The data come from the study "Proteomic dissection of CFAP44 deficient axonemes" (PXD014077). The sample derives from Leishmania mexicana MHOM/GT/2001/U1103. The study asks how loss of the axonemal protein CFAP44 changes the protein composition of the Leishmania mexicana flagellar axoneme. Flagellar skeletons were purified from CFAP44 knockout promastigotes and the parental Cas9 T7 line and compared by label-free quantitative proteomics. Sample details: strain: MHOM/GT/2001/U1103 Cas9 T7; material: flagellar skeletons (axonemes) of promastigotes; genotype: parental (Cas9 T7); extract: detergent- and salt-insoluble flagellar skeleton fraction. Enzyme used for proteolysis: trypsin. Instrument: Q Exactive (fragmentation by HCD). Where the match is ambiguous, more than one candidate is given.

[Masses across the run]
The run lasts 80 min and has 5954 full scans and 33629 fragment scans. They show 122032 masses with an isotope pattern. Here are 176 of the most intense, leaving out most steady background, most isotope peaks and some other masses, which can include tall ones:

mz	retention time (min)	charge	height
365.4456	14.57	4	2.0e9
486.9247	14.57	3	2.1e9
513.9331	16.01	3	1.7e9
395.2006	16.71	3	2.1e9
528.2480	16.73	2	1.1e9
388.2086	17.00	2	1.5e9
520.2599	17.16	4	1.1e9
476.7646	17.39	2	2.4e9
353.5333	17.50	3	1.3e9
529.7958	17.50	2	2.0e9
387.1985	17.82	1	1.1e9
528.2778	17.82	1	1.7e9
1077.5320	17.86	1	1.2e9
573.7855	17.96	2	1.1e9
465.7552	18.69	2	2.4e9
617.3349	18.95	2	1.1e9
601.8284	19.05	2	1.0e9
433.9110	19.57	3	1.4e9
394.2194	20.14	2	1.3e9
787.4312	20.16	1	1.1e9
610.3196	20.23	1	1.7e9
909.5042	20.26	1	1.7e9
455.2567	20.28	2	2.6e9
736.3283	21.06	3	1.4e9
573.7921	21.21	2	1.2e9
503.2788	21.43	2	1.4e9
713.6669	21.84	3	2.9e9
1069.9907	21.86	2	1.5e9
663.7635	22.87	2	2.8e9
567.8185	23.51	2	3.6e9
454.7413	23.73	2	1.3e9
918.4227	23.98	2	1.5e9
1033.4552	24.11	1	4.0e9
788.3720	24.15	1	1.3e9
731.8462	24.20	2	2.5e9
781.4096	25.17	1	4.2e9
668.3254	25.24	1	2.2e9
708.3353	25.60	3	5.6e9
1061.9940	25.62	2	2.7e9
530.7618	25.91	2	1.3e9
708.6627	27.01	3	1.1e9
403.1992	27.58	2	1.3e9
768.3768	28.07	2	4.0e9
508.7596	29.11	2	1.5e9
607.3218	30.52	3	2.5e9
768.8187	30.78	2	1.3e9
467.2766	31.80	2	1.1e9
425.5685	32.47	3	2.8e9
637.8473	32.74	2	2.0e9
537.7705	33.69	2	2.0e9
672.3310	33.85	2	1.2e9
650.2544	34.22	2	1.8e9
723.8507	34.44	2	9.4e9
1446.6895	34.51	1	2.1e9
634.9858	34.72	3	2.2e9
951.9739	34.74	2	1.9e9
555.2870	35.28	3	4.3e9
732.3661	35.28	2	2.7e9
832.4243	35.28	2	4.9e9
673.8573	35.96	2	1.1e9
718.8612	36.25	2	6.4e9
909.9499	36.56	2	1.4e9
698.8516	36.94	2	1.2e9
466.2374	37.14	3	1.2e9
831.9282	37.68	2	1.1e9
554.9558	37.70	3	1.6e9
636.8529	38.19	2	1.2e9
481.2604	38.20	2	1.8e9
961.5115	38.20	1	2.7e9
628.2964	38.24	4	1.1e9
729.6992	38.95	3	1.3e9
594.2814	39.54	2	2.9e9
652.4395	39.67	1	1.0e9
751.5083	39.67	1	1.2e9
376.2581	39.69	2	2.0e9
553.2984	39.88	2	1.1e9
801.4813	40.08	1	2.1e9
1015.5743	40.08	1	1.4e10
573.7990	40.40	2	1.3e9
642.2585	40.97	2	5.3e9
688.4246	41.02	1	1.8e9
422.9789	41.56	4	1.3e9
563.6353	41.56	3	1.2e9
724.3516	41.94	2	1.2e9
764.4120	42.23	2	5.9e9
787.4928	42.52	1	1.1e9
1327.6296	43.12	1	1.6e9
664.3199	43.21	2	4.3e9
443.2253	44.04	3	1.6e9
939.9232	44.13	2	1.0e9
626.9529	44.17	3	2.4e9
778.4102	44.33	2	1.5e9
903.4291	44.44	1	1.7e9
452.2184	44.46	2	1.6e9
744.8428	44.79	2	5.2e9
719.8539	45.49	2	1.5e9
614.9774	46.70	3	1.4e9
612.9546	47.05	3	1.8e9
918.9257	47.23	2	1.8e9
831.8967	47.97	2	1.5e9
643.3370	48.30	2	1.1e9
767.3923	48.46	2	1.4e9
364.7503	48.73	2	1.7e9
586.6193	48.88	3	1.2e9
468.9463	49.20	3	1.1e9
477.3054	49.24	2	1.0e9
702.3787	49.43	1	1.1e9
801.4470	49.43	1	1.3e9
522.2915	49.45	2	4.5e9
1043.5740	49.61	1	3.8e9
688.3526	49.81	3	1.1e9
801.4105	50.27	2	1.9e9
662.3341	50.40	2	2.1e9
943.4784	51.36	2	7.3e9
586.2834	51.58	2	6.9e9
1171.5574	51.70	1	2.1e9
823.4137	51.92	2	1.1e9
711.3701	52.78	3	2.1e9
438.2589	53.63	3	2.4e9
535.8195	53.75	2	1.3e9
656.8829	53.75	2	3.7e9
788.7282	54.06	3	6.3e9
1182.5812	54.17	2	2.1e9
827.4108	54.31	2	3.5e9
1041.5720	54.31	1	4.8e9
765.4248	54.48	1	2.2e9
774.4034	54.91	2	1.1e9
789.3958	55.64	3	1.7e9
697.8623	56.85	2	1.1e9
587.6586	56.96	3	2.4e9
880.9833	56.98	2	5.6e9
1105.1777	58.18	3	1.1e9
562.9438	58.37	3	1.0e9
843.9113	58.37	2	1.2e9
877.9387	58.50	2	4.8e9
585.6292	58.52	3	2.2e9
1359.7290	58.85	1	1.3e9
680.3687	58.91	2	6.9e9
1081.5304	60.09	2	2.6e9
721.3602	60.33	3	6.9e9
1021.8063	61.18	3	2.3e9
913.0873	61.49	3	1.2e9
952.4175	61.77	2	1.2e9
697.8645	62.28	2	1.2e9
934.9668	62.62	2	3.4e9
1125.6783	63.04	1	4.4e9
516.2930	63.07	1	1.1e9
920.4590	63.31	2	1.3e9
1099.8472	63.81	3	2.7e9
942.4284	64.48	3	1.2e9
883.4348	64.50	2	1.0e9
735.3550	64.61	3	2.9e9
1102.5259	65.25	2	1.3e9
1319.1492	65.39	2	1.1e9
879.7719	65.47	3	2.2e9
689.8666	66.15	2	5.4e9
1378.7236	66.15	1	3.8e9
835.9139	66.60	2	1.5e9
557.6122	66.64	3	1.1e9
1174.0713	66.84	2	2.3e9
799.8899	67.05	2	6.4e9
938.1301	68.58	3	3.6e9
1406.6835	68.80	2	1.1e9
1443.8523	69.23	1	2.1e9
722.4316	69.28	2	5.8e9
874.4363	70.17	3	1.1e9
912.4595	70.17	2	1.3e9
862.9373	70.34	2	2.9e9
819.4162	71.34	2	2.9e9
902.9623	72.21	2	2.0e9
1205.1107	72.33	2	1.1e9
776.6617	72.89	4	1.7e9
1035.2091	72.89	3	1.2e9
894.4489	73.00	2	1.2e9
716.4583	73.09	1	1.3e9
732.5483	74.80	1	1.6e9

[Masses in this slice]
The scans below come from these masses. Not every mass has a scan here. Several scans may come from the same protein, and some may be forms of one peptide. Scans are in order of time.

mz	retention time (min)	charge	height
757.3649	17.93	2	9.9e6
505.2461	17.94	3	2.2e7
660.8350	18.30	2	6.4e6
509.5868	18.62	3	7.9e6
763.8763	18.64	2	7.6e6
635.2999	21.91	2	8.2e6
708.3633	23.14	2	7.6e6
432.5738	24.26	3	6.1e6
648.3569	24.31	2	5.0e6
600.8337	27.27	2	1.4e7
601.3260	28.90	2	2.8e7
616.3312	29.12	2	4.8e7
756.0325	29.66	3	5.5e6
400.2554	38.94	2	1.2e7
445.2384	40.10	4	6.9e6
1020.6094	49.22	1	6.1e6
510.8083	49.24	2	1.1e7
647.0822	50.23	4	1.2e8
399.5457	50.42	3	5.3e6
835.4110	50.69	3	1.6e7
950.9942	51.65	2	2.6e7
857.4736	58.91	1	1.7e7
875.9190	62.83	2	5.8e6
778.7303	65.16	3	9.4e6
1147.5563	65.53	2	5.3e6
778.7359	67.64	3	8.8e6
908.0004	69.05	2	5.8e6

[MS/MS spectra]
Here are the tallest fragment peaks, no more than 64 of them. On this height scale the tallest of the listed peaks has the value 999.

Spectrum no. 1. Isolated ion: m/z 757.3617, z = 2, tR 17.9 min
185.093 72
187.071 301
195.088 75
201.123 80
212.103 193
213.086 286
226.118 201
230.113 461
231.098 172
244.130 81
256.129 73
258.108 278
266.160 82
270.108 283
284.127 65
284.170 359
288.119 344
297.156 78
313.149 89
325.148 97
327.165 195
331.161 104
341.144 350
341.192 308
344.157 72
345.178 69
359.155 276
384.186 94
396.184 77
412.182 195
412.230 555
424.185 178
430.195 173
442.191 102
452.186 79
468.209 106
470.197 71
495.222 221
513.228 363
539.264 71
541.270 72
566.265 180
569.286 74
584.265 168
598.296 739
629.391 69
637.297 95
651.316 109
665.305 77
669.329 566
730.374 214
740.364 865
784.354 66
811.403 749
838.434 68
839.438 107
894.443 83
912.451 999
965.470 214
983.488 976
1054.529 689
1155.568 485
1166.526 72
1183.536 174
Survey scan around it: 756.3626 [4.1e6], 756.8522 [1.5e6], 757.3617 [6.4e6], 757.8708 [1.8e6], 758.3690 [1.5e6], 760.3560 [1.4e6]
Peptide matches:
1) TAGETAATAAAGEAGHK - 90%
Interpreted peaks: 187.07 = int(GE) | 195.09 = int(GH) | 212.10 = b(3)-H2O | 213.09 = int(ET-H2O) | 226.12 = int(TAA-H2O) | 230.11 = b(3) | 231.10 = int(ET) | 244.13 = int(TAA) | 258.11 = int(AGE) | 266.16 = y(2)-H2O | 270.11 = int(GET-H2O) | 284.17 = y(2) | 288.12 = int(GET) | 331.16 = a(4) | 341.14 = b(4)-H2O | 341.19 = y(3) | 345.18 = int(TAAT) | 359.16 = b(4) | 412.23 = y(4) | 442.19 = b(5)-H2O | 513.23 = b(6)-H2O | 541.27 = y(5) | 569.29 = y(13)-H2O++ | 584.27 = b(7)-H2O | 598.30 = y(6) | 651.32 = y(7)-H2O | 669.33 = y(7) | 740.36 = y(8) | 811.40 = y(9) | 894.44 = y(10)-H2O | 912.45 = y(10) | 965.47 = y(11)-H2O | 983.49 = y(11) | 1054.53 = y(12) | 1155.57 = y(13)

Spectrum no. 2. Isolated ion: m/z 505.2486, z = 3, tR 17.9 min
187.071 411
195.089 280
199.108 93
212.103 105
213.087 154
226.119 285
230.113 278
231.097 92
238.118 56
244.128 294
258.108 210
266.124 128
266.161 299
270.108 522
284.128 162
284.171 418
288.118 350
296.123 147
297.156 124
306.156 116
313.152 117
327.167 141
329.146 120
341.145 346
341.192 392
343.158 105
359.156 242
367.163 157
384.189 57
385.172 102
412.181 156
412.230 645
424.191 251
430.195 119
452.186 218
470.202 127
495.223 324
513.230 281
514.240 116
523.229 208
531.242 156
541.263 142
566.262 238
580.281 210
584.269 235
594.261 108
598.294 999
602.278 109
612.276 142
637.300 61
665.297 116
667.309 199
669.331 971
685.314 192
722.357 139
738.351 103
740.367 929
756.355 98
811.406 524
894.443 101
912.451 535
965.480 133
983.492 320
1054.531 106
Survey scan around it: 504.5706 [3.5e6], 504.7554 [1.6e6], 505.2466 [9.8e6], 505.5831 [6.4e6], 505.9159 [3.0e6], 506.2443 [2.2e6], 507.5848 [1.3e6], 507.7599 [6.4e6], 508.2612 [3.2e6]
The same neutral mass as scan 1, at another charge and at about the same time. Recurring here: scan 1's y(4), y(6), y(7), y(8), y(9), y(10), y(11) and y(12).
Peptide matches:
1) TAGETAATAAAGEAGHK - 99%
Interpreted peaks: 187.07 = int(GE) | 195.09 = int(GH) | 212.10 = b(3)-H2O | 213.09 = int(ET-H2O) | 226.12 = int(TAA-H2O) | 230.11 = b(3) | 231.10 = int(ET) | 244.13 = int(TAA) | 258.11 = int(AGE) | 266.12 = int(AGH) | 266.16 = y(2)-H2O | 270.11 = int(GET-H2O) | 284.17 = y(2) | 288.12 = int(GET) | 329.15 = int(AAGE) | 341.15 = b(4)-H2O | 341.19 = y(3) | 359.16 = b(4) | 412.23 = y(4) | 513.23 = b(6)-H2O | 531.24 = b(6) | 580.28 = y(6)-H2O | 584.27 = b(7)-H2O | 598.29 = y(6) | 602.28 = b(7) | 669.33 = y(7) | 685.31 = b(8)-H2O | 722.36 = y(8)-H2O | 740.37 = y(8) | 756.36 = b(9)-H2O | 811.41 = y(9) | 894.44 = y(10)-H2O | 912.45 = y(10) | 965.48 = y(11)-H2O | 983.49 = y(11) | 1054.53 = y(12)

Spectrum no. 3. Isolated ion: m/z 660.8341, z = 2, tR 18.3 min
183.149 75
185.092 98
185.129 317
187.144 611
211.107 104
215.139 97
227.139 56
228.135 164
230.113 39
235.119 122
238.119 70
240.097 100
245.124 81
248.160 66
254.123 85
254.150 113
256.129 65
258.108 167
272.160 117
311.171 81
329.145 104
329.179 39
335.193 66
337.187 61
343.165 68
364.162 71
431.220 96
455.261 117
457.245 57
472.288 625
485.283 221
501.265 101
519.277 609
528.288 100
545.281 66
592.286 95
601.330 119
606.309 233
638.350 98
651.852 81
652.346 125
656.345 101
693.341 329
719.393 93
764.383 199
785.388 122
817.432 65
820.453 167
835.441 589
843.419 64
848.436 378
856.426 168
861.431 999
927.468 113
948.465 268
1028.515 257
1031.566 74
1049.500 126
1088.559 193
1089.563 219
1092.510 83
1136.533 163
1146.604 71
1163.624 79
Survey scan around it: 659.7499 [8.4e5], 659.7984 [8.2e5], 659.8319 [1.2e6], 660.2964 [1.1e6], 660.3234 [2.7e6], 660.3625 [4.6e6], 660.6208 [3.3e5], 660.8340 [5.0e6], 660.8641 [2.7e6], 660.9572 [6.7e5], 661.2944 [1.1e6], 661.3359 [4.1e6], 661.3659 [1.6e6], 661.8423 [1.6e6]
Peptide matches:
1) ALSTSPASSPSSTK - 99%
Interpreted peaks: 185.13 = b(2) | 238.12 = int(SPA-H2O) | 248.16 = y(2) | 254.15 = b(3)-H2O | 256.13 = int(SPA) | 272.16 = b(3) | 335.19 = y(3) | 431.22 = y(9)++ | 501.27 = y(5)-H2O | 519.28 = y(5) | 606.31 = y(6) | 693.34 = y(7) | 764.38 = y(8) | 843.42 = y(9)-H2O | 861.43 = y(9) | 948.47 = y(10) | 1049.50 = y(11) | 1136.53 = y(12)
Probable co-eluting peptide: TIGGRPHEPLSR, 2+, precursor 660.37. Ions: 215.14 = b(2) | 329.18 = b(4) | 472.29 = y(4) | 485.28 = b(5) | 601.33 = y(5) | 719.39 = b(7) | 835.44 = y(7) | 848.44 = b(8)

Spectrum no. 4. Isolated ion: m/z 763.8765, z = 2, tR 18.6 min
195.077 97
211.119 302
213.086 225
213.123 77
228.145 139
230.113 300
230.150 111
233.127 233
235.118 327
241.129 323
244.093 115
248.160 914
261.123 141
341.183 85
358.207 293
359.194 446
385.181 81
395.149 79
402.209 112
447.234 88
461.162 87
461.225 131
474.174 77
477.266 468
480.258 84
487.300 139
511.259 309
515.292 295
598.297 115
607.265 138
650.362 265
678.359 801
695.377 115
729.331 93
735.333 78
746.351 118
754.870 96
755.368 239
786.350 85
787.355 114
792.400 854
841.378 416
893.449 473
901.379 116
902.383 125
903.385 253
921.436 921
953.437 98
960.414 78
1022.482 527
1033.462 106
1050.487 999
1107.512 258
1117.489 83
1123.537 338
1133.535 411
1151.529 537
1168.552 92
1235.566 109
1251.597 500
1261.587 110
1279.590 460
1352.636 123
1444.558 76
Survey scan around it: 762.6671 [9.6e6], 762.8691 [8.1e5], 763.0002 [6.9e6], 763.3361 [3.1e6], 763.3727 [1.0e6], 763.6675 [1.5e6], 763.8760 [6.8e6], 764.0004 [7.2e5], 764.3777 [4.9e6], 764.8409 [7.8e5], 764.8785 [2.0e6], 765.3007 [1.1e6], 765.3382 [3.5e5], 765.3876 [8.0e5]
Peptide matches:
1) TRGSLYNEETQTK - 99%
Interpreted peaks: 230.11 = int(TQ) | 230.15 = y(2)-H2O | 241.13 = b(2)-NH3 | 244.09 = int(NE) | 248.16 = y(2) | 358.21 = y(3)-H2O | 359.19 = y(3)-NH3 | 385.18 = b(4)-NH3 | 402.21 = b(4) | 461.23 = b(8)++ | 477.27 = y(4) | 487.30 = a(5) | 515.29 = b(5) | 650.36 = a(6) | 678.36 = b(6) | 754.87 = prec-H2O++ | 755.37 = prec-NH3++ | 792.40 = b(7) | 893.45 = a(8) | 921.44 = b(8) | 1022.48 = a(9) | 1033.46 = b(9)-NH3 | 1050.49 = b(9) | 1123.54 = a(10) | 1151.53 = b(10) | 1251.60 = y(11)-H2O | 1261.59 = b(11)-H2O | 1279.59 = b(11)

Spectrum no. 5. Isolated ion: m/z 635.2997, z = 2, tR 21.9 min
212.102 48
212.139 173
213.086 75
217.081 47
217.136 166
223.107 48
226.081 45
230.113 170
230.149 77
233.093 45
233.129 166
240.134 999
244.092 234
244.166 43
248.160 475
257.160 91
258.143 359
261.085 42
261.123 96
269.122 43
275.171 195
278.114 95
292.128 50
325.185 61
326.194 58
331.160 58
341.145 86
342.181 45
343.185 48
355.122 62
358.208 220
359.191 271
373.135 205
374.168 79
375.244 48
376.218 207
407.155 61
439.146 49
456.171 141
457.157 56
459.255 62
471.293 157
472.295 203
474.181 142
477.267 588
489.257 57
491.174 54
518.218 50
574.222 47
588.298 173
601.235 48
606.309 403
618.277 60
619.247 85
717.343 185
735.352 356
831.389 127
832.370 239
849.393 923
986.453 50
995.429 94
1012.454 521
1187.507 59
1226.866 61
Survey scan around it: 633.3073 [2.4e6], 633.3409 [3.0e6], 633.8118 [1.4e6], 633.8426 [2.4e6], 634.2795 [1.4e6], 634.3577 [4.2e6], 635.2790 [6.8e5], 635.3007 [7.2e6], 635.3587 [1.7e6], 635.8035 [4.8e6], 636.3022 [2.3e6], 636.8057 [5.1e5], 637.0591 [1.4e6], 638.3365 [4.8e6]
Relative to scan 4, this peptide measures about 257.15 Da lighter. Shared peaks include that scan's y(2) and y(4). Moved by the same mass: scan 4's b(5) to 258.14 (b(3) here).
Peptide matches:
1) GSLYNEETQTK - 99%
Interpreted peaks: 212.10 = int(TQ-H2O) | 226.08 = int(NE-H2O) | 230.11 = int(TQ) | 230.15 = a(3) | 240.13 = b(3)-H2O | 244.09 = int(NE) | 248.16 = y(2) | 258.14 = b(3) | 278.11 = int(YN) | 331.16 = int(TQT) | 355.12 = int(NEE-H2O) | 358.21 = y(3)-H2O | 359.19 = y(3)-NH3 | 373.14 = int(NEE) | 376.22 = y(3) | 407.16 = int(YNE) | 459.26 = y(4)-H2O | 474.18 = int(NEET) | 477.27 = y(4) | 518.22 = b(5)-NH3 | 588.30 = y(5)-H2O | 606.31 = y(5) | 717.34 = y(6)-H2O | 735.35 = y(6) | 831.39 = y(7)-H2O | 832.37 = y(7)-NH3 | 849.39 = y(7) | 995.43 = y(8)-NH3 | 1012.45 = y(8)

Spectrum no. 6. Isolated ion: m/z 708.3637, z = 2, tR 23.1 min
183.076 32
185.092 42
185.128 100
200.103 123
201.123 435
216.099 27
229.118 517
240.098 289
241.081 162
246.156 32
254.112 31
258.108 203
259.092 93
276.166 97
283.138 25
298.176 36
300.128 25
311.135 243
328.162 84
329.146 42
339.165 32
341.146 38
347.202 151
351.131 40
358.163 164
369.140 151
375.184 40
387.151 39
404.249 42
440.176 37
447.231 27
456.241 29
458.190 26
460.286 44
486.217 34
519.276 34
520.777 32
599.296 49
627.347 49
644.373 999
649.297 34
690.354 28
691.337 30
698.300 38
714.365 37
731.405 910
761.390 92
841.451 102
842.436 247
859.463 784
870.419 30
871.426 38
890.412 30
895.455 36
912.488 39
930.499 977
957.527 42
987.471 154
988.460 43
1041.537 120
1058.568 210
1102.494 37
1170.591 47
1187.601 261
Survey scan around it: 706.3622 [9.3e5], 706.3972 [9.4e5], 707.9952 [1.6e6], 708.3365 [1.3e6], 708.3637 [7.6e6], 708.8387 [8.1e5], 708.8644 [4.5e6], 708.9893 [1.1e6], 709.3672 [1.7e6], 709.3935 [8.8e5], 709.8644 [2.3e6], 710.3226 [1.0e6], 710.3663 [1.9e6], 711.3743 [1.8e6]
Peptide matches:
1) VEEQAQSPSLATR - 99%
Interpreted peaks: 185.09 = int(SP) | 185.13 = int(LA) | 200.10 = int(QA) | 201.12 = a(2) | 216.10 = int(QS) | 229.12 = b(2) | 240.10 = int(EQ-H2O) | 241.08 = int(EE-H2O) | 258.11 = int(EQ) | 259.09 = int(EE) | 276.17 = y(2) | 298.18 = int(PSL) | 311.14 = int(EQA-H2O) | 328.16 = int(QAQ) | 329.15 = int(EQA) | 347.20 = y(3) | 358.16 = b(3) | 369.14 = int(EEQ-H2O) | 387.15 = int(EEQ) | 458.19 = int(EEQA) | 460.29 = y(4) | 486.22 = b(4) | 520.78 = y(10)-H2O++ | 627.35 = y(6)-NH3 | 644.37 = y(6) | 731.41 = y(7) | 841.45 = y(8)-H2O | 842.44 = y(8)-NH3 | 859.46 = y(8) | 912.49 = y(9)-H2O | 930.50 = y(9) | 1041.54 = y(10)-NH3 | 1058.57 = y(10) | 1170.59 = y(11)-NH3 | 1187.60 = y(11)

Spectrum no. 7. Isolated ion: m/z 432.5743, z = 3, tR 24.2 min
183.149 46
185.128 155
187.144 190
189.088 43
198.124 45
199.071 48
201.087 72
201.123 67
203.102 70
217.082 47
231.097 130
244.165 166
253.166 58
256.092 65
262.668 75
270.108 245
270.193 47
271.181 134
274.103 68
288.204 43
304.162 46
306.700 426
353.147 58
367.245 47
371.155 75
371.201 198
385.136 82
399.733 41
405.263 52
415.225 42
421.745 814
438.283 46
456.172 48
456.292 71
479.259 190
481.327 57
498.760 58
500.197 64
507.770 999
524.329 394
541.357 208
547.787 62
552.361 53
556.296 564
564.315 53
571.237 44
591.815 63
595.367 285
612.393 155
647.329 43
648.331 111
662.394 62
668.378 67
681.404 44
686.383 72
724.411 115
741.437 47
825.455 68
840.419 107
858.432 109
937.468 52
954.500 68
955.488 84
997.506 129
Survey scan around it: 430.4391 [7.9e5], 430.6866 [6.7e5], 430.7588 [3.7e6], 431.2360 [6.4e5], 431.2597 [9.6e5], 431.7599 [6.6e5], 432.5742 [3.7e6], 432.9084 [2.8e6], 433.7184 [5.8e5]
Peptide matches:
1) IAPGDTEAPLRR - 99%
Interpreted peaks: 185.13 = b(2) | 189.09 = int(DT-CO) | 199.07 = int(DT-H2O) | 201.09 = int(EA) | 203.10 = int(TE-CO) | 217.08 = int(DT) | 231.10 = int(TE) | 256.09 = int(GDT-H2O) | 262.67 = y(4)-NH3++ | 270.11 = int(PGD) | 270.19 = int(LR) | 271.18 = y(4)++ | 274.10 = int(GDT) | 306.70 = y(5)++ | 367.25 = int(PLR) | 371.16 = int(PGDT) | 371.20 = y(10)+++ | 421.75 = y(7)++ | 438.28 = int(APLR) | 479.26 = y(8)++ | 498.76 = y(9)-H2O++ | 500.20 = int(PGDTE) | 507.77 = y(9)++ | 524.33 = y(4)-NH3 | 541.36 = y(4) | 547.79 = y(10)-NH3++ | 556.30 = y(10)++ | 571.24 = int(PGDTEA) | 591.82 = y(11)++ | 595.37 = y(5)-NH3 | 612.39 = y(5) | 724.41 = y(6)-NH3 | 741.44 = y(6) | 825.46 = y(7)-NH3 | 997.51 = y(9)-NH3

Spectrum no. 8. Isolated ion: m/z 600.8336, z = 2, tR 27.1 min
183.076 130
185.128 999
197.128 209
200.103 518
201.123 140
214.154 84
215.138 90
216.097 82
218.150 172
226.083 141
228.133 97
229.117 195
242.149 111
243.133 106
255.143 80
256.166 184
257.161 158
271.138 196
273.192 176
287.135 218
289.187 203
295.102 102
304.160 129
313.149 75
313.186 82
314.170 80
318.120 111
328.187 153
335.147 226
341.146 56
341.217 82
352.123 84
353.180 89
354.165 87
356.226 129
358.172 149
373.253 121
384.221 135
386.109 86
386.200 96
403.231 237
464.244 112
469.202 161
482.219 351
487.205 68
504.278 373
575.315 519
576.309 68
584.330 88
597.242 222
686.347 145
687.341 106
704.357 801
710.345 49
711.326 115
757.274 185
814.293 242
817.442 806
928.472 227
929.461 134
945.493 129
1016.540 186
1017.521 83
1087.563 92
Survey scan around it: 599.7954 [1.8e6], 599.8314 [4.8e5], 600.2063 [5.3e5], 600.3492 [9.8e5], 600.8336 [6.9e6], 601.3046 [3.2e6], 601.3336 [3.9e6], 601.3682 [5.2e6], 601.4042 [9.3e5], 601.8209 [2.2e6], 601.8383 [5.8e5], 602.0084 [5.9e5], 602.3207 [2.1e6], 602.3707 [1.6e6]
Peptide matches:
1) LAAQLEATNAAK - 99%
Interpreted peaks: 185.13 = b(2) | 200.10 = int(AQ) | 201.12 = y(2)-NH3 | 214.15 = int(QL-CO) | 215.14 = int(LE-CO) | 216.10 = int(TN) | 218.15 = y(2) | 242.15 = int(QL) | 243.13 = int(LE) | 256.17 = b(3) | 271.14 = int(AAQ) | 287.14 = int(ATN) | 289.19 = y(3) | 313.19 = int(AQL) | 314.17 = int(LEA) | 358.17 = int(ATNA) | 384.22 = b(4) | 386.20 = y(4)-NH3 | 403.23 = y(4) | 464.24 = y(9)-H2O++ | 504.28 = y(5) | 575.32 = y(6) | 686.35 = y(7)-H2O | 704.36 = y(7) | 817.44 = y(8) | 928.47 = y(9)-NH3 | 945.49 = y(9) | 1016.54 = y(10)

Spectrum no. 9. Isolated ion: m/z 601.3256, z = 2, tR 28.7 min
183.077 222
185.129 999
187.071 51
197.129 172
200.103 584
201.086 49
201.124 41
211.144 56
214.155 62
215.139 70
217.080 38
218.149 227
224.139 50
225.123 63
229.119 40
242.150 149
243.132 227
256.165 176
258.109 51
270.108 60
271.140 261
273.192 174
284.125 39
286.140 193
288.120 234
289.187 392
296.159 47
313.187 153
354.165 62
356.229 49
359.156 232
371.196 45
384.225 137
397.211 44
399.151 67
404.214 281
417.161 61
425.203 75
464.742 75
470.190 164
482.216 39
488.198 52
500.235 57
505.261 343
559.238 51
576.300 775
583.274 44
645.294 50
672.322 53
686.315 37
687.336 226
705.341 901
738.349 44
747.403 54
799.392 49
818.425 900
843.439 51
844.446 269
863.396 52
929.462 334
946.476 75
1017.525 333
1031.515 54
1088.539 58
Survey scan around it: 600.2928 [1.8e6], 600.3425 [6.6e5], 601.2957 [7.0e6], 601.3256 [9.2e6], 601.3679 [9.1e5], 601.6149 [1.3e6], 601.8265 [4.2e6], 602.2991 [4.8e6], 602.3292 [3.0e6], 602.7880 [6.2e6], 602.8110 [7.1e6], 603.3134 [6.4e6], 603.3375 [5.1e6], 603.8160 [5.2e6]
Peptide matches:
1) LAAQLEATDAAK - 99%
Interpreted peaks: 183.08 = int(EA-H2O) | 185.13 = b(2) | 187.07 = int(DA) | 200.10 = int(AQ) | 201.09 = int(EA) | 201.12 = y(2)-NH3 | 214.16 = int(QL-CO) | 215.14 = int(LE-CO) | 217.08 = int(TD) | 218.15 = y(2) | 225.12 = int(LE-H2O) | 242.15 = int(QL) | 243.13 = int(LE) | 256.17 = b(3) | 258.11 = int(DAA) | 270.11 = int(ATD-H2O) | 271.14 = int(AAQ) | 288.12 = int(ATD) | 289.19 = y(3) | 313.19 = int(AQL) | 356.23 = a(4) | 359.16 = int(ATDA) | 384.23 = b(4) | 404.21 = y(4) | 417.16 = int(EATD) | 464.74 = y(9)-H2O++ | 505.26 = y(5) | 576.30 = y(6) | 687.34 = y(7)-H2O | 705.34 = y(7) | 818.43 = y(8) | 929.46 = y(9)-NH3 | 946.48 = y(9) | 1017.53 = y(10)

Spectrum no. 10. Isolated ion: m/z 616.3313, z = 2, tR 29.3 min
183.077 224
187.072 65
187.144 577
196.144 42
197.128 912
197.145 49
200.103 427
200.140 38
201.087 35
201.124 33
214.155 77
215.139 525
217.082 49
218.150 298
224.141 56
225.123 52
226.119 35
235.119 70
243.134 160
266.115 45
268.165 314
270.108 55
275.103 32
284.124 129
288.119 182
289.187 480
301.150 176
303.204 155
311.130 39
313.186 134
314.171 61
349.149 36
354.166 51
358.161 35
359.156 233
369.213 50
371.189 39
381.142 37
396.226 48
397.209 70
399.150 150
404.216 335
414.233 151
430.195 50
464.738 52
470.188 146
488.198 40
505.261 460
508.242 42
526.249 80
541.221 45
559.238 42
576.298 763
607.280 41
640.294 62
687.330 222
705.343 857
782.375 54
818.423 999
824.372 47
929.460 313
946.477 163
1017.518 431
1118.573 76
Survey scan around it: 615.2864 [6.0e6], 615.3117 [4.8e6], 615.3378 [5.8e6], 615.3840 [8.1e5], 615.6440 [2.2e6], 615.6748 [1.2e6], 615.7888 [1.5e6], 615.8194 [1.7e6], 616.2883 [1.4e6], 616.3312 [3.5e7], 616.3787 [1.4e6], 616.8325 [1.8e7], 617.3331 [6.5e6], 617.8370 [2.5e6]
Peptide matches:
1) LTAQLEATDAAK - 99%
Interpreted peaks: 183.08 = int(EA-H2O) | 187.07 = int(DA) | 187.14 = a(2) | 197.13 = b(2)-H2O | 200.10 = int(AQ) | 200.14 = y(2)-H2O | 201.09 = int(EA) | 201.12 = y(2)-NH3 | 215.14 = b(2) | 217.08 = int(TD) | 218.15 = y(2) | 225.12 = int(LE-H2O) | 243.13 = int(LE) | 268.17 = b(3)-H2O | 270.11 = int(ATD-H2O) | 288.12 = int(ATD) | 289.19 = y(3) | 301.15 = int(TAQ) | 313.19 = int(AQL) | 314.17 = int(LEA) | 359.16 = int(ATDA) | 396.23 = b(4)-H2O | 397.21 = b(4)-NH3 | 404.22 = y(4) | 414.23 = b(4) | 464.74 = y(9)-H2O++ | 505.26 = y(5) | 576.30 = y(6) | 687.33 = y(7)-H2O | 705.34 = y(7) | 818.42 = y(8) | 929.46 = y(9)-NH3 | 946.48 = y(9) | 1017.52 = y(10) | 1118.57 = y(11)

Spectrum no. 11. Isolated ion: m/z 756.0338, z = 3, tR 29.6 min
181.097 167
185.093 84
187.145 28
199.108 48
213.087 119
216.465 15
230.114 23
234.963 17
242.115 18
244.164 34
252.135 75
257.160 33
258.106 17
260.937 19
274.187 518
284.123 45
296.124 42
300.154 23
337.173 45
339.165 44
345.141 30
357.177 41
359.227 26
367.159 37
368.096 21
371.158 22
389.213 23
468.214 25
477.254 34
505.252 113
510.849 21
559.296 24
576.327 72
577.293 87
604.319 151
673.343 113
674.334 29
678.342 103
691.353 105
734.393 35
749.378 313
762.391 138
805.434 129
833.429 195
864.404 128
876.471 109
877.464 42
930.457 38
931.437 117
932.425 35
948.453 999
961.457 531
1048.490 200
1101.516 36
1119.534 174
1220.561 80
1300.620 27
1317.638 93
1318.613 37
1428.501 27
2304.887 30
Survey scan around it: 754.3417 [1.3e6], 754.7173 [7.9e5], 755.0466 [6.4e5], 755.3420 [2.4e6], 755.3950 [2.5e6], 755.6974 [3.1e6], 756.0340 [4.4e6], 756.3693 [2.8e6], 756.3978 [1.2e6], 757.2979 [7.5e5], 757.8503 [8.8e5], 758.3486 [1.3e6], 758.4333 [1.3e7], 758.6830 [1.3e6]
Peptide matches:
1) RGGAYVSAADPTASPDATTSDVR isolated at M+1 - 99%
Interpreted peaks: 181.10 = int(PT-H2O) | 185.09 = int(SP) | 199.11 = int(PT) | 213.09 = int(DP) | 230.11 = y(4)-NH3++ | 257.16 = y(2)-NH3 | 258.11 = int(AAD) | 274.19 = y(2) | 284.12 = int(ADP) | 337.17 = b(7)-H2O++ | 345.14 = int(SAAD) | 357.18 = int(PTAS) | 371.16 = int(ASPD) | 389.21 = y(3) | 477.25 = a(5) | 505.25 = b(5) | 576.33 = a(6) | 577.29 = y(5) | 604.32 = b(6) | 673.34 = b(7)-H2O | 678.34 = y(6) | 691.35 = b(7) | 734.39 = a(8) | 749.38 = y(7) | 762.39 = b(8) | 805.43 = a(9) | 833.43 = b(9) | 864.40 = y(8) | 948.45 = b(10) | 961.46 = y(9) | 1048.49 = y(10) | 1101.52 = y(11)-H2O | 1119.53 = y(11) | 1317.64 = y(13)

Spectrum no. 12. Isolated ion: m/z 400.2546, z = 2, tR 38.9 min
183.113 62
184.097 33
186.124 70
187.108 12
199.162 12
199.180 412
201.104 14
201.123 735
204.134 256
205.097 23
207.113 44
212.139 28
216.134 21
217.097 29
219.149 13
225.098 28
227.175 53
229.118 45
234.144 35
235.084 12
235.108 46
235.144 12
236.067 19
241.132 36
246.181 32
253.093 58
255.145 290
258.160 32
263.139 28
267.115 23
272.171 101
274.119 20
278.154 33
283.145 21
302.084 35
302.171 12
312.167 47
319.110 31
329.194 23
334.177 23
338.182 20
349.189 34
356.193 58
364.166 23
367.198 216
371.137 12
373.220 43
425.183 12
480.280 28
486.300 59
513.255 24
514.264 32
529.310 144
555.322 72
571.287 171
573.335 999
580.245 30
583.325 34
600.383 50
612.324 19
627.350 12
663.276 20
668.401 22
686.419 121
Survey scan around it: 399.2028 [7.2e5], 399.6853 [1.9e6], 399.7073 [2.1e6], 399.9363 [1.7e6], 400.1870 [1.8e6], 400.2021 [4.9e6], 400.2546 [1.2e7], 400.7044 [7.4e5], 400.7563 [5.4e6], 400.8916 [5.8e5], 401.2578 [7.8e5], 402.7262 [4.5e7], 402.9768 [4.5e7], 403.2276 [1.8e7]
Peptide matches:
1) LISLTPR - 99%
Interpreted peaks: 183.11 = int(IS-H2O) | 199.18 = a(2) | 201.12 = int(IS) | 227.18 = b(2) | 235.14 = y(4)-NH3++ | 255.15 = y(2)-NH3 | 272.17 = y(2) | 302.17 = int(SLT) | 356.19 = y(3)-NH3 | 373.22 = y(3) | 486.30 = y(4) | 555.32 = y(5)-H2O | 573.34 = y(5) | 686.42 = y(6)

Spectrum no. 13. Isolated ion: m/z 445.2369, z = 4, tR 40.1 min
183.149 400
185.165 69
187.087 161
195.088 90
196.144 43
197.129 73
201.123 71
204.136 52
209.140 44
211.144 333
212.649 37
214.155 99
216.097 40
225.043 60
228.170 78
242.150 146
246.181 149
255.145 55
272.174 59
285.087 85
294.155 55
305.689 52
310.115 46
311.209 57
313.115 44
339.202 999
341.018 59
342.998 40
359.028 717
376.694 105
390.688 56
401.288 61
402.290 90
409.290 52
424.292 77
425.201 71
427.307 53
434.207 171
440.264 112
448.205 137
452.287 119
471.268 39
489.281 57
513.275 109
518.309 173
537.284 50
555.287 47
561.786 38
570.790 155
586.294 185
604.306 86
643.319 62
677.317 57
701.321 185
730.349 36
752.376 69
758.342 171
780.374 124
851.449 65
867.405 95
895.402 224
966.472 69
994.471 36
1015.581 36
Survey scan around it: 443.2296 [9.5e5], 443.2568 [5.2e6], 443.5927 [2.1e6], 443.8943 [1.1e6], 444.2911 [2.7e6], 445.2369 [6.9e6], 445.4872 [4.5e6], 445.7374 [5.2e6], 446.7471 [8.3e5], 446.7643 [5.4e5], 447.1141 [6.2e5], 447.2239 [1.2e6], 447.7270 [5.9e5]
Peptide matches: not identified

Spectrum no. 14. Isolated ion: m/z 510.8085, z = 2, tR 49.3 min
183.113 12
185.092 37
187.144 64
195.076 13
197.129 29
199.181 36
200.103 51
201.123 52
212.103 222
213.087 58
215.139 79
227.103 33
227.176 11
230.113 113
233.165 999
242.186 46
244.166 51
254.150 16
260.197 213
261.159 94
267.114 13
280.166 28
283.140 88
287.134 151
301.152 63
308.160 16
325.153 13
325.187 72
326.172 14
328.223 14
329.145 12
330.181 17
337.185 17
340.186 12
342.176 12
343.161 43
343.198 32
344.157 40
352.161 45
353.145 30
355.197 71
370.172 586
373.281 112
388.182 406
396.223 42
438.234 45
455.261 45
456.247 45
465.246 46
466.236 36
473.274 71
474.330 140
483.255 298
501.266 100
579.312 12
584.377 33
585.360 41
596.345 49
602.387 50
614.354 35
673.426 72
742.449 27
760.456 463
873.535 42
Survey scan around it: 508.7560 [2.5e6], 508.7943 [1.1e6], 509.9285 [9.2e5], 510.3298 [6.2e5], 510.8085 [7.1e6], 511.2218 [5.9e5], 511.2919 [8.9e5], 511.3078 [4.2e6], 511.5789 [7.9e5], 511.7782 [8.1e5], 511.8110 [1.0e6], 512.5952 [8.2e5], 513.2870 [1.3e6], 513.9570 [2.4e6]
Peptide matches:
1) FISAQTILK - 99%
Interpreted peaks: 233.17 = a(2) | 242.19 = y(2)-H2O | 260.20 = y(2) | 261.16 = b(2) | 283.14 = int(AQT-H2O) | 287.13 = int(SAQ) | 301.15 = int(AQT) | 325.19 = int(QTI-H2O) | 328.22 = int(TIL) | 330.18 = b(3)-H2O | 343.20 = int(QTI) | 373.28 = y(3) | 388.18 = int(SAQT) | 474.33 = y(4) | 584.38 = y(5)-H2O | 585.36 = y(5)-NH3 | 602.39 = y(5) | 673.43 = y(6) | 742.45 = y(7)-H2O | 760.46 = y(7) | 873.54 = y(8)

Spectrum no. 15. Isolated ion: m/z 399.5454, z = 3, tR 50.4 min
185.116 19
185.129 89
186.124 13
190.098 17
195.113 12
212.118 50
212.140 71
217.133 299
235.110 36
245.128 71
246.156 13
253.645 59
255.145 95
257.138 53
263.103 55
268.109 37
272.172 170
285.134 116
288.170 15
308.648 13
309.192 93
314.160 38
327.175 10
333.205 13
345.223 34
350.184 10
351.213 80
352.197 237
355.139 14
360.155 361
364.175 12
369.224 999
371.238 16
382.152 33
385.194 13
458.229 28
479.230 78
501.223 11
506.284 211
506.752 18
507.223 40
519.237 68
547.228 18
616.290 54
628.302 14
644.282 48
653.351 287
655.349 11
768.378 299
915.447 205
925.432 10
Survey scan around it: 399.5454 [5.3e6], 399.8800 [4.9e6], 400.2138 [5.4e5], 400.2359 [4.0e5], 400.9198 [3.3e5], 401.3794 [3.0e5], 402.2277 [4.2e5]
Peptide matches:
1) IAPFDFHPPR - 99%
Interpreted peaks: 185.12 = y(3)++ | 185.13 = b(2) | 195.11 = int(PP) | 217.13 = int(PF-CO) | 235.11 = int(FD-CO) | 245.13 = int(PF) | 253.65 = y(4)++ | 255.15 = y(2)-NH3 | 257.14 = int(FH-CO) | 263.10 = int(FD) | 272.17 = y(2) | 285.13 = int(FH) | 351.21 = y(3)-H2O | 352.20 = y(3)-NH3 | 360.16 = int(PFD) | 369.22 = y(3) | 458.23 = y(7)++ | 506.28 = y(4) | 506.75 = y(8)++ | 507.22 = int(PFDF) | 547.23 = int(FDFH) | 644.28 = int(PFDFH) | 653.35 = y(5) | 768.38 = y(6) | 915.45 = y(7)

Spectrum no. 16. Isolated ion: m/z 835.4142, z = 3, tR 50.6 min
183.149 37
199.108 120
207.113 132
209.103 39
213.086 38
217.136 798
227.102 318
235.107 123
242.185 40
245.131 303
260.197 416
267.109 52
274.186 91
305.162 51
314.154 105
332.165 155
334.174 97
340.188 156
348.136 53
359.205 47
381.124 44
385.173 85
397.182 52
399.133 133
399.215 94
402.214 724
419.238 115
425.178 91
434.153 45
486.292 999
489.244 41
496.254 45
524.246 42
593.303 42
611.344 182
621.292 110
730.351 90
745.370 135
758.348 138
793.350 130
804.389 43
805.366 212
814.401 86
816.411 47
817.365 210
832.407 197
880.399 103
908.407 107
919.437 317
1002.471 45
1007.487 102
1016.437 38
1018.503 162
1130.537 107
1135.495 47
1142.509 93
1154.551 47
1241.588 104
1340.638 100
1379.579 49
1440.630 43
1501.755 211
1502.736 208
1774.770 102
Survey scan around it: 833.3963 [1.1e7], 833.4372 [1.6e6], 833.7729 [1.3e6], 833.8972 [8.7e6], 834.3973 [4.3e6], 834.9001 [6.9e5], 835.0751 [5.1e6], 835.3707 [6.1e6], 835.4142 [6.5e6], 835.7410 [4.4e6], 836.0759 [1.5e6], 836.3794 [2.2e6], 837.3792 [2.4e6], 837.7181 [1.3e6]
Peptide matches:
1) LMSFVSAEHPDTAVVSSGSDPELK isolated at M+1 - 90%
Interpreted peaks: 199.11 = int(PE-CO) | 207.11 = int(SF-CO) | 213.09 = int(PD) | 217.14 = a(2) | 227.10 = int(PE) | 235.11 = int(SF) | 242.19 = y(2)-H2O | 245.13 = b(2) | 260.20 = y(2) | 267.11 = int(EH) | 314.15 = b(3)-H2O | 332.17 = b(3) | 334.17 = int(SFV) | 340.19 = int(PEL) | 385.17 = int(PDTA) | 425.18 = int(SAEH) | 486.29 = y(4) | 745.37 = y(7) | 814.40 = y(8)-H2O | 832.41 = y(8) | 919.44 = y(9) | 1002.47 = b(9) | 1018.50 = y(10) | 1501.76 = y(15)

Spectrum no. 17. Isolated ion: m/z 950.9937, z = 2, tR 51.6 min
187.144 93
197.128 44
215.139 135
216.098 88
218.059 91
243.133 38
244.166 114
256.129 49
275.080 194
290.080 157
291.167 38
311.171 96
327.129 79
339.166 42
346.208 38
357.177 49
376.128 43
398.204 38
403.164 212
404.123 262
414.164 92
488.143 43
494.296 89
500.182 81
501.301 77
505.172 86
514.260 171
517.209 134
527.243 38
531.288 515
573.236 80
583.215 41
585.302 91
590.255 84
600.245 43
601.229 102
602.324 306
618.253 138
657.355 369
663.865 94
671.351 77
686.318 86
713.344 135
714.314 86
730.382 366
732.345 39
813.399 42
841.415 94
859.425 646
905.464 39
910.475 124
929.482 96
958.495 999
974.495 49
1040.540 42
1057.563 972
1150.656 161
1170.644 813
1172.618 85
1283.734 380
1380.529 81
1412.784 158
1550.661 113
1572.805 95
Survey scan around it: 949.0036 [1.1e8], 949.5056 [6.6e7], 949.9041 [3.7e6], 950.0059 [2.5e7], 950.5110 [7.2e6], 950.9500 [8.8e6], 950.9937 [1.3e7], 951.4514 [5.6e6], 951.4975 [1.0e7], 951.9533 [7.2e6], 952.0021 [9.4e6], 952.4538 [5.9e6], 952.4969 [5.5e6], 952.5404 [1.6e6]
Peptide matches:
1) LTNC[+57.0215]ELLVVEQAPSATR - 99%
Interpreted peaks: 187.14 = a(2) | 197.13 = b(2)-H2O | 215.14 = b(2) | 216.10 = int(TN) | 243.13 = int(EL) | 256.13 = int(APS) | 275.08 = int(NC[+57.0215]) | 290.08 = int(C[+57.0215]E) | 311.17 = b(3)-H2O | 339.17 = int(VEQ-H2O) | 357.18 = int(VEQ) | 376.13 = int(TNC[+57.0215]) | 403.16 = int(C[+57.0215]EL) | 404.12 = int(NC[+57.0215]E) | 505.17 = int(TNC[+57.0215]E) | 514.26 = y(5)-NH3 | 517.21 = int(NC[+57.0215]EL) | 531.29 = y(5) | 585.30 = y(6)-NH3 | 590.26 = a(5) | 600.25 = b(5)-H2O | 601.23 = b(5)-NH3 | 602.32 = y(6) | 618.25 = b(5) | 714.31 = b(6)-NH3 | 730.38 = y(7) | 841.42 = y(8)-H2O | 859.43 = y(8) | 958.50 = y(9) | 1040.54 = y(10)-NH3 | 1057.56 = y(10) | 1170.64 = y(11) | 1283.73 = y(12) | 1412.78 = y(13) | 1572.81 = y(14)

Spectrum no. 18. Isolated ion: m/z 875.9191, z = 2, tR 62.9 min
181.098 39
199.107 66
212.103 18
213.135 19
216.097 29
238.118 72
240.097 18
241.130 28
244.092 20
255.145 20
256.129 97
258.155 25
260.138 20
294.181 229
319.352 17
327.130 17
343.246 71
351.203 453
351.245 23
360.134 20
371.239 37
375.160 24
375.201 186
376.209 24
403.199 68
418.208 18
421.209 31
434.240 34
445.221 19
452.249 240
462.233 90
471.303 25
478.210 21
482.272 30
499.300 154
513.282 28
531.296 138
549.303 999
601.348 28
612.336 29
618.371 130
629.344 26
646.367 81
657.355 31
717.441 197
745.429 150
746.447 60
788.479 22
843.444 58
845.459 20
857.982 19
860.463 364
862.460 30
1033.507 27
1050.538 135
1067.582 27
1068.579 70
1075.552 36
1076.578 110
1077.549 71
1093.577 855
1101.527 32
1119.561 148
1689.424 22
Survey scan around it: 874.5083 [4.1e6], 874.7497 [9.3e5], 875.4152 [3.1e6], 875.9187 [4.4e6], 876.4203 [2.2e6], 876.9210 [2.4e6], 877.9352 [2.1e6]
Peptide matches: unassigned

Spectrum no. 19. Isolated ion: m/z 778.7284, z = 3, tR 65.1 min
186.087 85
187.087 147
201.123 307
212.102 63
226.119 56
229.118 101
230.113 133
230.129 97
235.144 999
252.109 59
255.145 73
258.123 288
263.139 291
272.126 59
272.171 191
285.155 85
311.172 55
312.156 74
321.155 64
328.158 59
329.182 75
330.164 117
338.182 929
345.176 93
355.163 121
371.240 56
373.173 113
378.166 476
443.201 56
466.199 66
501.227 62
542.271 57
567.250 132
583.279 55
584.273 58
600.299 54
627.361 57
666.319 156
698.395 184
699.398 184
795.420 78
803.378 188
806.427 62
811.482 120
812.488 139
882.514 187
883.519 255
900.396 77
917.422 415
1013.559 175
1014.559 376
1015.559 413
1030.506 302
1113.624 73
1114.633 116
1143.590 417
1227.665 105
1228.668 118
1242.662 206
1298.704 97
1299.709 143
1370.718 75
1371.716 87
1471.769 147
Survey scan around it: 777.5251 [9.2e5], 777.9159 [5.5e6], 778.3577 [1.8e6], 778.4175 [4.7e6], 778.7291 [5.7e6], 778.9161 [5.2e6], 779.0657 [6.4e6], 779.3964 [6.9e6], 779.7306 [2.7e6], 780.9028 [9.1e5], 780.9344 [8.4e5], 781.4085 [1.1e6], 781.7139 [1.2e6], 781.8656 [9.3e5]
Peptide matches:
1) YVDLTN[+0.9840]GVTQVLINHVNDYR - 90%
Interpreted peaks: 201.12 = int(VT) | 212.10 = int(TQ-H2O) | 229.12 = int(DL) | 230.11 = int(TQ) | 235.14 = a(2) | 252.11 = int(NH) | 263.14 = b(2) | 272.13 = int(N[+0.9840]GV) | 311.17 = int(VTQ-H2O) | 312.16 = int(DLT-H2O) | 321.16 = y(2)-NH3 | 329.18 = int(VTQ) | 330.16 = int(DLT) | 338.18 = y(2) | 373.17 = int(TN[+0.9840]GV) | 378.17 = b(3) | 567.25 = y(4) | 666.32 = y(5) | 803.38 = y(6) | 900.40 = y(7)-NH3 | 917.42 = y(7) | 1030.51 = y(8) | 1143.59 = y(9) | 1242.66 = y(10) | 1370.72 = y(11) | 1371.72 = y(11) iso1 | 1471.77 = y(12)

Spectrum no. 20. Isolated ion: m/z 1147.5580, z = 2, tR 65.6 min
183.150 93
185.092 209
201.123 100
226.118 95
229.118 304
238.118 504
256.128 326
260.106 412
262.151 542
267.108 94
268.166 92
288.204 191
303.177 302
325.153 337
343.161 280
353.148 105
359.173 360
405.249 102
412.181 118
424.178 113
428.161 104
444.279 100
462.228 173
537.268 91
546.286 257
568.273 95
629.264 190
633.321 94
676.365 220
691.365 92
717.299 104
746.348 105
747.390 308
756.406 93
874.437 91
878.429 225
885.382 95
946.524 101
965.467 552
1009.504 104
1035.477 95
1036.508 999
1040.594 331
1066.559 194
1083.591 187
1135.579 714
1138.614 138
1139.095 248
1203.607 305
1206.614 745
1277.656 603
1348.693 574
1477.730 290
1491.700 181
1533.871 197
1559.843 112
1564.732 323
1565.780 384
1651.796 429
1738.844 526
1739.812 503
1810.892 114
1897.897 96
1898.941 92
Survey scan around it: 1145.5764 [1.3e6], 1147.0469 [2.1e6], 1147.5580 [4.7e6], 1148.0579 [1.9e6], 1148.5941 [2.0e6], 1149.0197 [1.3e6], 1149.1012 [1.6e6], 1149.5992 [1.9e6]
Peptide matches:
1) IDAPSASSSEAAAVASMATLAESR isolated at M+1 - 99%
Interpreted peaks: 185.09 = int(PS) | 201.12 = a(2) | 229.12 = b(2) | 238.12 = int(APS-H2O) | 256.13 = int(APS) | 262.15 = y(2) | 343.16 = int(PSAS) | 462.23 = y(4) | 537.27 = b(6)-H2O | 676.37 = y(6) | 747.39 = y(7) | 878.43 = y(8) | 965.47 = y(9) | 1036.51 = y(10) | 1135.58 = y(11) | 1206.61 = y(12) | 1277.66 = y(13) | 1348.69 = y(14) | 1477.73 = y(15) | 1651.80 = y(17) | 1738.84 = y(18)

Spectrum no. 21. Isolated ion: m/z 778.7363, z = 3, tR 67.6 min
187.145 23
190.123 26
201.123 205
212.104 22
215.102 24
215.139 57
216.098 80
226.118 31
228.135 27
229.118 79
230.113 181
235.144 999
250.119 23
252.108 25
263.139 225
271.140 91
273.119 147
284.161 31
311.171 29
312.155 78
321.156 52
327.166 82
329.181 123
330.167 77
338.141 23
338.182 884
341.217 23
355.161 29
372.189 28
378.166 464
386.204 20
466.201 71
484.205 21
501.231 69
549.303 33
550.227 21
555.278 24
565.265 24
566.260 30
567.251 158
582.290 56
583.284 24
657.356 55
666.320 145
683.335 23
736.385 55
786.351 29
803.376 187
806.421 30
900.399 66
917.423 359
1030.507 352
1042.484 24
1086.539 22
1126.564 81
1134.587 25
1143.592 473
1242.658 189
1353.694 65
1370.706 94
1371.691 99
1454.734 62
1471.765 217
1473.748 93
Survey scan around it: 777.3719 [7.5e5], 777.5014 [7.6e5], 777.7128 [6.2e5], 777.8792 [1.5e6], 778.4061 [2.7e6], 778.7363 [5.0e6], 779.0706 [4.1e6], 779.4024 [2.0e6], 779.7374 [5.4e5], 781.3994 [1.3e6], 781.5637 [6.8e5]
Peptide matches:
1) YVDLTNGVTQVLINHVNDYR isolated at M+1 - 90%
2) YVDLTN[+0.9840]GVTQVLINHVNDYR - 5%
A deamidated peptide is hard to tell from a heavier isotope of the unmodified one.
Interpreted peaks under the best match: 187.15 = int(LT-CO) | 201.12 = int(VT) | 212.10 = int(TQ-H2O) | 215.10 = int(VD) | 215.14 = int(LT) | 216.10 = int(TN) | 228.14 = int(QV) | 229.12 = int(DL) | 230.11 = int(TQ) | 235.14 = a(2) | 252.11 = int(NH) | 263.14 = b(2) | 271.14 = int(NGV) | 273.12 = int(TNG) | 311.17 = int(LTN-H2O) | 312.16 = int(DLT-H2O) | 321.16 = y(2)-NH3 | 329.18 = int(LTN) | 330.17 = int(DLT) | 338.18 = y(2) | 341.22 = int(QVL) | 372.19 = int(TNGV) | 378.17 = b(3) | 386.20 = int(LTNG) | 466.20 = int(HVND) | 550.23 = y(4)-NH3 | 567.25 = y(4) | 666.32 = y(5) | 736.39 = y(12)++ | 786.35 = y(6)-NH3 | 803.38 = y(6) | 900.40 = y(7)-NH3 | 917.42 = y(7) | 1030.51 = y(8) | 1126.56 = y(9)-NH3 | 1143.59 = y(9) | 1242.66 = y(10) | 1353.69 = y(11)-NH3 | 1370.71 = y(11) | 1454.73 = y(12)-NH3 | 1471.77 = y(12)

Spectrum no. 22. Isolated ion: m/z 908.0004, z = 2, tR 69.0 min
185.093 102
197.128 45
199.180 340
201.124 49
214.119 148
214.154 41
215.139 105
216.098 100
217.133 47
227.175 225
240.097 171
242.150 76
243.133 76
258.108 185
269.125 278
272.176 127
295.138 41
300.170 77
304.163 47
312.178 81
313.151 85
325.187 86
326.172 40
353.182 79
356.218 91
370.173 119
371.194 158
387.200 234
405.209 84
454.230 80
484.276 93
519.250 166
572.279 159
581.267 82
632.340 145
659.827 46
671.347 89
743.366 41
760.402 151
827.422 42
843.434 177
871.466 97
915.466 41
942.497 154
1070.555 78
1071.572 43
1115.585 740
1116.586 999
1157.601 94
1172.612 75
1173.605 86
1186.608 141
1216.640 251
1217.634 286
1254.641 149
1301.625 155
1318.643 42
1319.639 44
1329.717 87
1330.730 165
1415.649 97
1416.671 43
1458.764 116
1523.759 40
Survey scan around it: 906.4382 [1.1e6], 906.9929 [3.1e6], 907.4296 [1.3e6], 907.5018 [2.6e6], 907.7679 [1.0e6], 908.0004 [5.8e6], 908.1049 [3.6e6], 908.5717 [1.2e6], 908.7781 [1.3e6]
Peptide matches:
1) LIEQLTPFSIVGQPDR isolated at M+2 - 99%
Interpreted peaks: 199.18 = a(2) | 227.18 = b(2) | 353.18 = int(IEQ-H2O) | 356.22 = b(3) | 370.17 = y(3)-NH3 | 371.19 = int(IEQ) | 387.20 = y(3) | 484.28 = b(4) | 572.28 = y(5) | 671.35 = y(6) | 871.47 = y(8) | 1115.59 = y(10) | 1116.59 = y(10) iso1 | 1216.64 = y(11) | 1217.63 = y(11) iso1 | 1329.72 = y(12) | 1330.73 = y(12) iso1

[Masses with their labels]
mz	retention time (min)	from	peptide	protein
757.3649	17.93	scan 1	TAGETAATAAAGEAGHK	Uncharacterized protein (E9AQJ3)
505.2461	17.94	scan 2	TAGETAATAAAGEAGHK	Uncharacterized protein (E9AQJ3)
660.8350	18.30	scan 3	ALSTSPASSPSSTK	Uncharacterized protein (E9B1L5)
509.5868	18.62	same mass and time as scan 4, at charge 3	TRGSLYNEETQTK	60S ribosomal protein L7 (E9ARG0)
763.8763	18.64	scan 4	TRGSLYNEETQTK	60S ribosomal protein L7 (E9ARG0)
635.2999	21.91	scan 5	GSLYNEETQTK	60S ribosomal protein L7 (E9ARG0)
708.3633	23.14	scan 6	VEEQAQSPSLATR	Uncharacterized protein (E9B1L5)
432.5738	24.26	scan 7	IAPGDTEAPLRR	Uncharacterized protein (E9AQJ3)
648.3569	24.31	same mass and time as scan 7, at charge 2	IAPGDTEAPLRR	Uncharacterized protein (E9AQJ3)
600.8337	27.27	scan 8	LAAQLEATNAAK	Kinesin K39 (E9APV6)
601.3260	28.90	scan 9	LAAQLEATDAAK	Kinesin K39 (E9APV6)
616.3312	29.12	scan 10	LTAQLEATDAAK	Kinesin K39 (E9APV6)
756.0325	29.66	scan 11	RGGAYVSAADPTASPDATTSDVR isolated at M+1	Uncharacterized protein (E9AQJ3)
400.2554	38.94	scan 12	LISLTPR	60S ribosomal protein L7 (E9ARG0)
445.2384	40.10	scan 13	not assigned	-
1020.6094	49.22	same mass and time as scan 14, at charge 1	FISAQTILK	60S ribosomal protein L7 (E9ARG0)
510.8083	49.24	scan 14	FISAQTILK	60S ribosomal protein L7 (E9ARG0)
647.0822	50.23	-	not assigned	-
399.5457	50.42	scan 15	IAPFDFHPPR	60S ribosomal protein L7 (E9ARG0)
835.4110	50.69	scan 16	LMSFVSAEHPDTAVVSSGSDPELK isolated at M+1	Uncharacterized protein (E9AQJ3)
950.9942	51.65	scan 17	LTNC[+57.0215]ELLVVEQAPSATR	Uncharacterized protein (E9AQJ3)
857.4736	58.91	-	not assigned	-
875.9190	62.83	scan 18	not assigned	-
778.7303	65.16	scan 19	YVDLTN[+0.9840]GVTQVLINHVNDYR	Uncharacterized protein (E9AQJ3)
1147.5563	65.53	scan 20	IDAPSASSSEAAAVASMATLAESR isolated at M+1	Uncharacterized protein (E9AQJ3)
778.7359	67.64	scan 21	YVDLTNGVTQVLINHVNDYR isolated at M+1	Uncharacterized protein (E9AQJ3)
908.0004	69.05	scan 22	LIEQLTPFSIVGQPDR isolated at M+2	60S ribosomal protein L7 (E9ARG0)

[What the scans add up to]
- Scans 1, 2, 7, 11, 16, 17, 19, 20 and 21: 7 peptides of Uncharacterized protein (LMXM_16_0360, E9AQJ3). These scans cover residues 115-137, 173-189, 315-334, 342-358, 446-469, 539-562 and 571-582 of its 682 residues.
- Scans 3 and 6: 2 peptides of Uncharacterized protein (LMXM_30_0640, E9B1L5). These scans cover residues 158-170 and 367-380 of its 924 residues.
- Scans 4, 5, 12, 14, 15 and 22: 6 peptides of 60S ribosomal protein L7 (LMXM_18_0230, E9ARG0). These scans cover residues 63-71, 143-149, 153-168, 177-189 and 231-240 of its 298 residues.
- Scans 8, 9 and 10: 3 peptides of Kinesin K39 (LMXM_14_1100, E9APV6). These scans cover residues 717-728, 912-923 and 3164-3175 of its 4941 residues.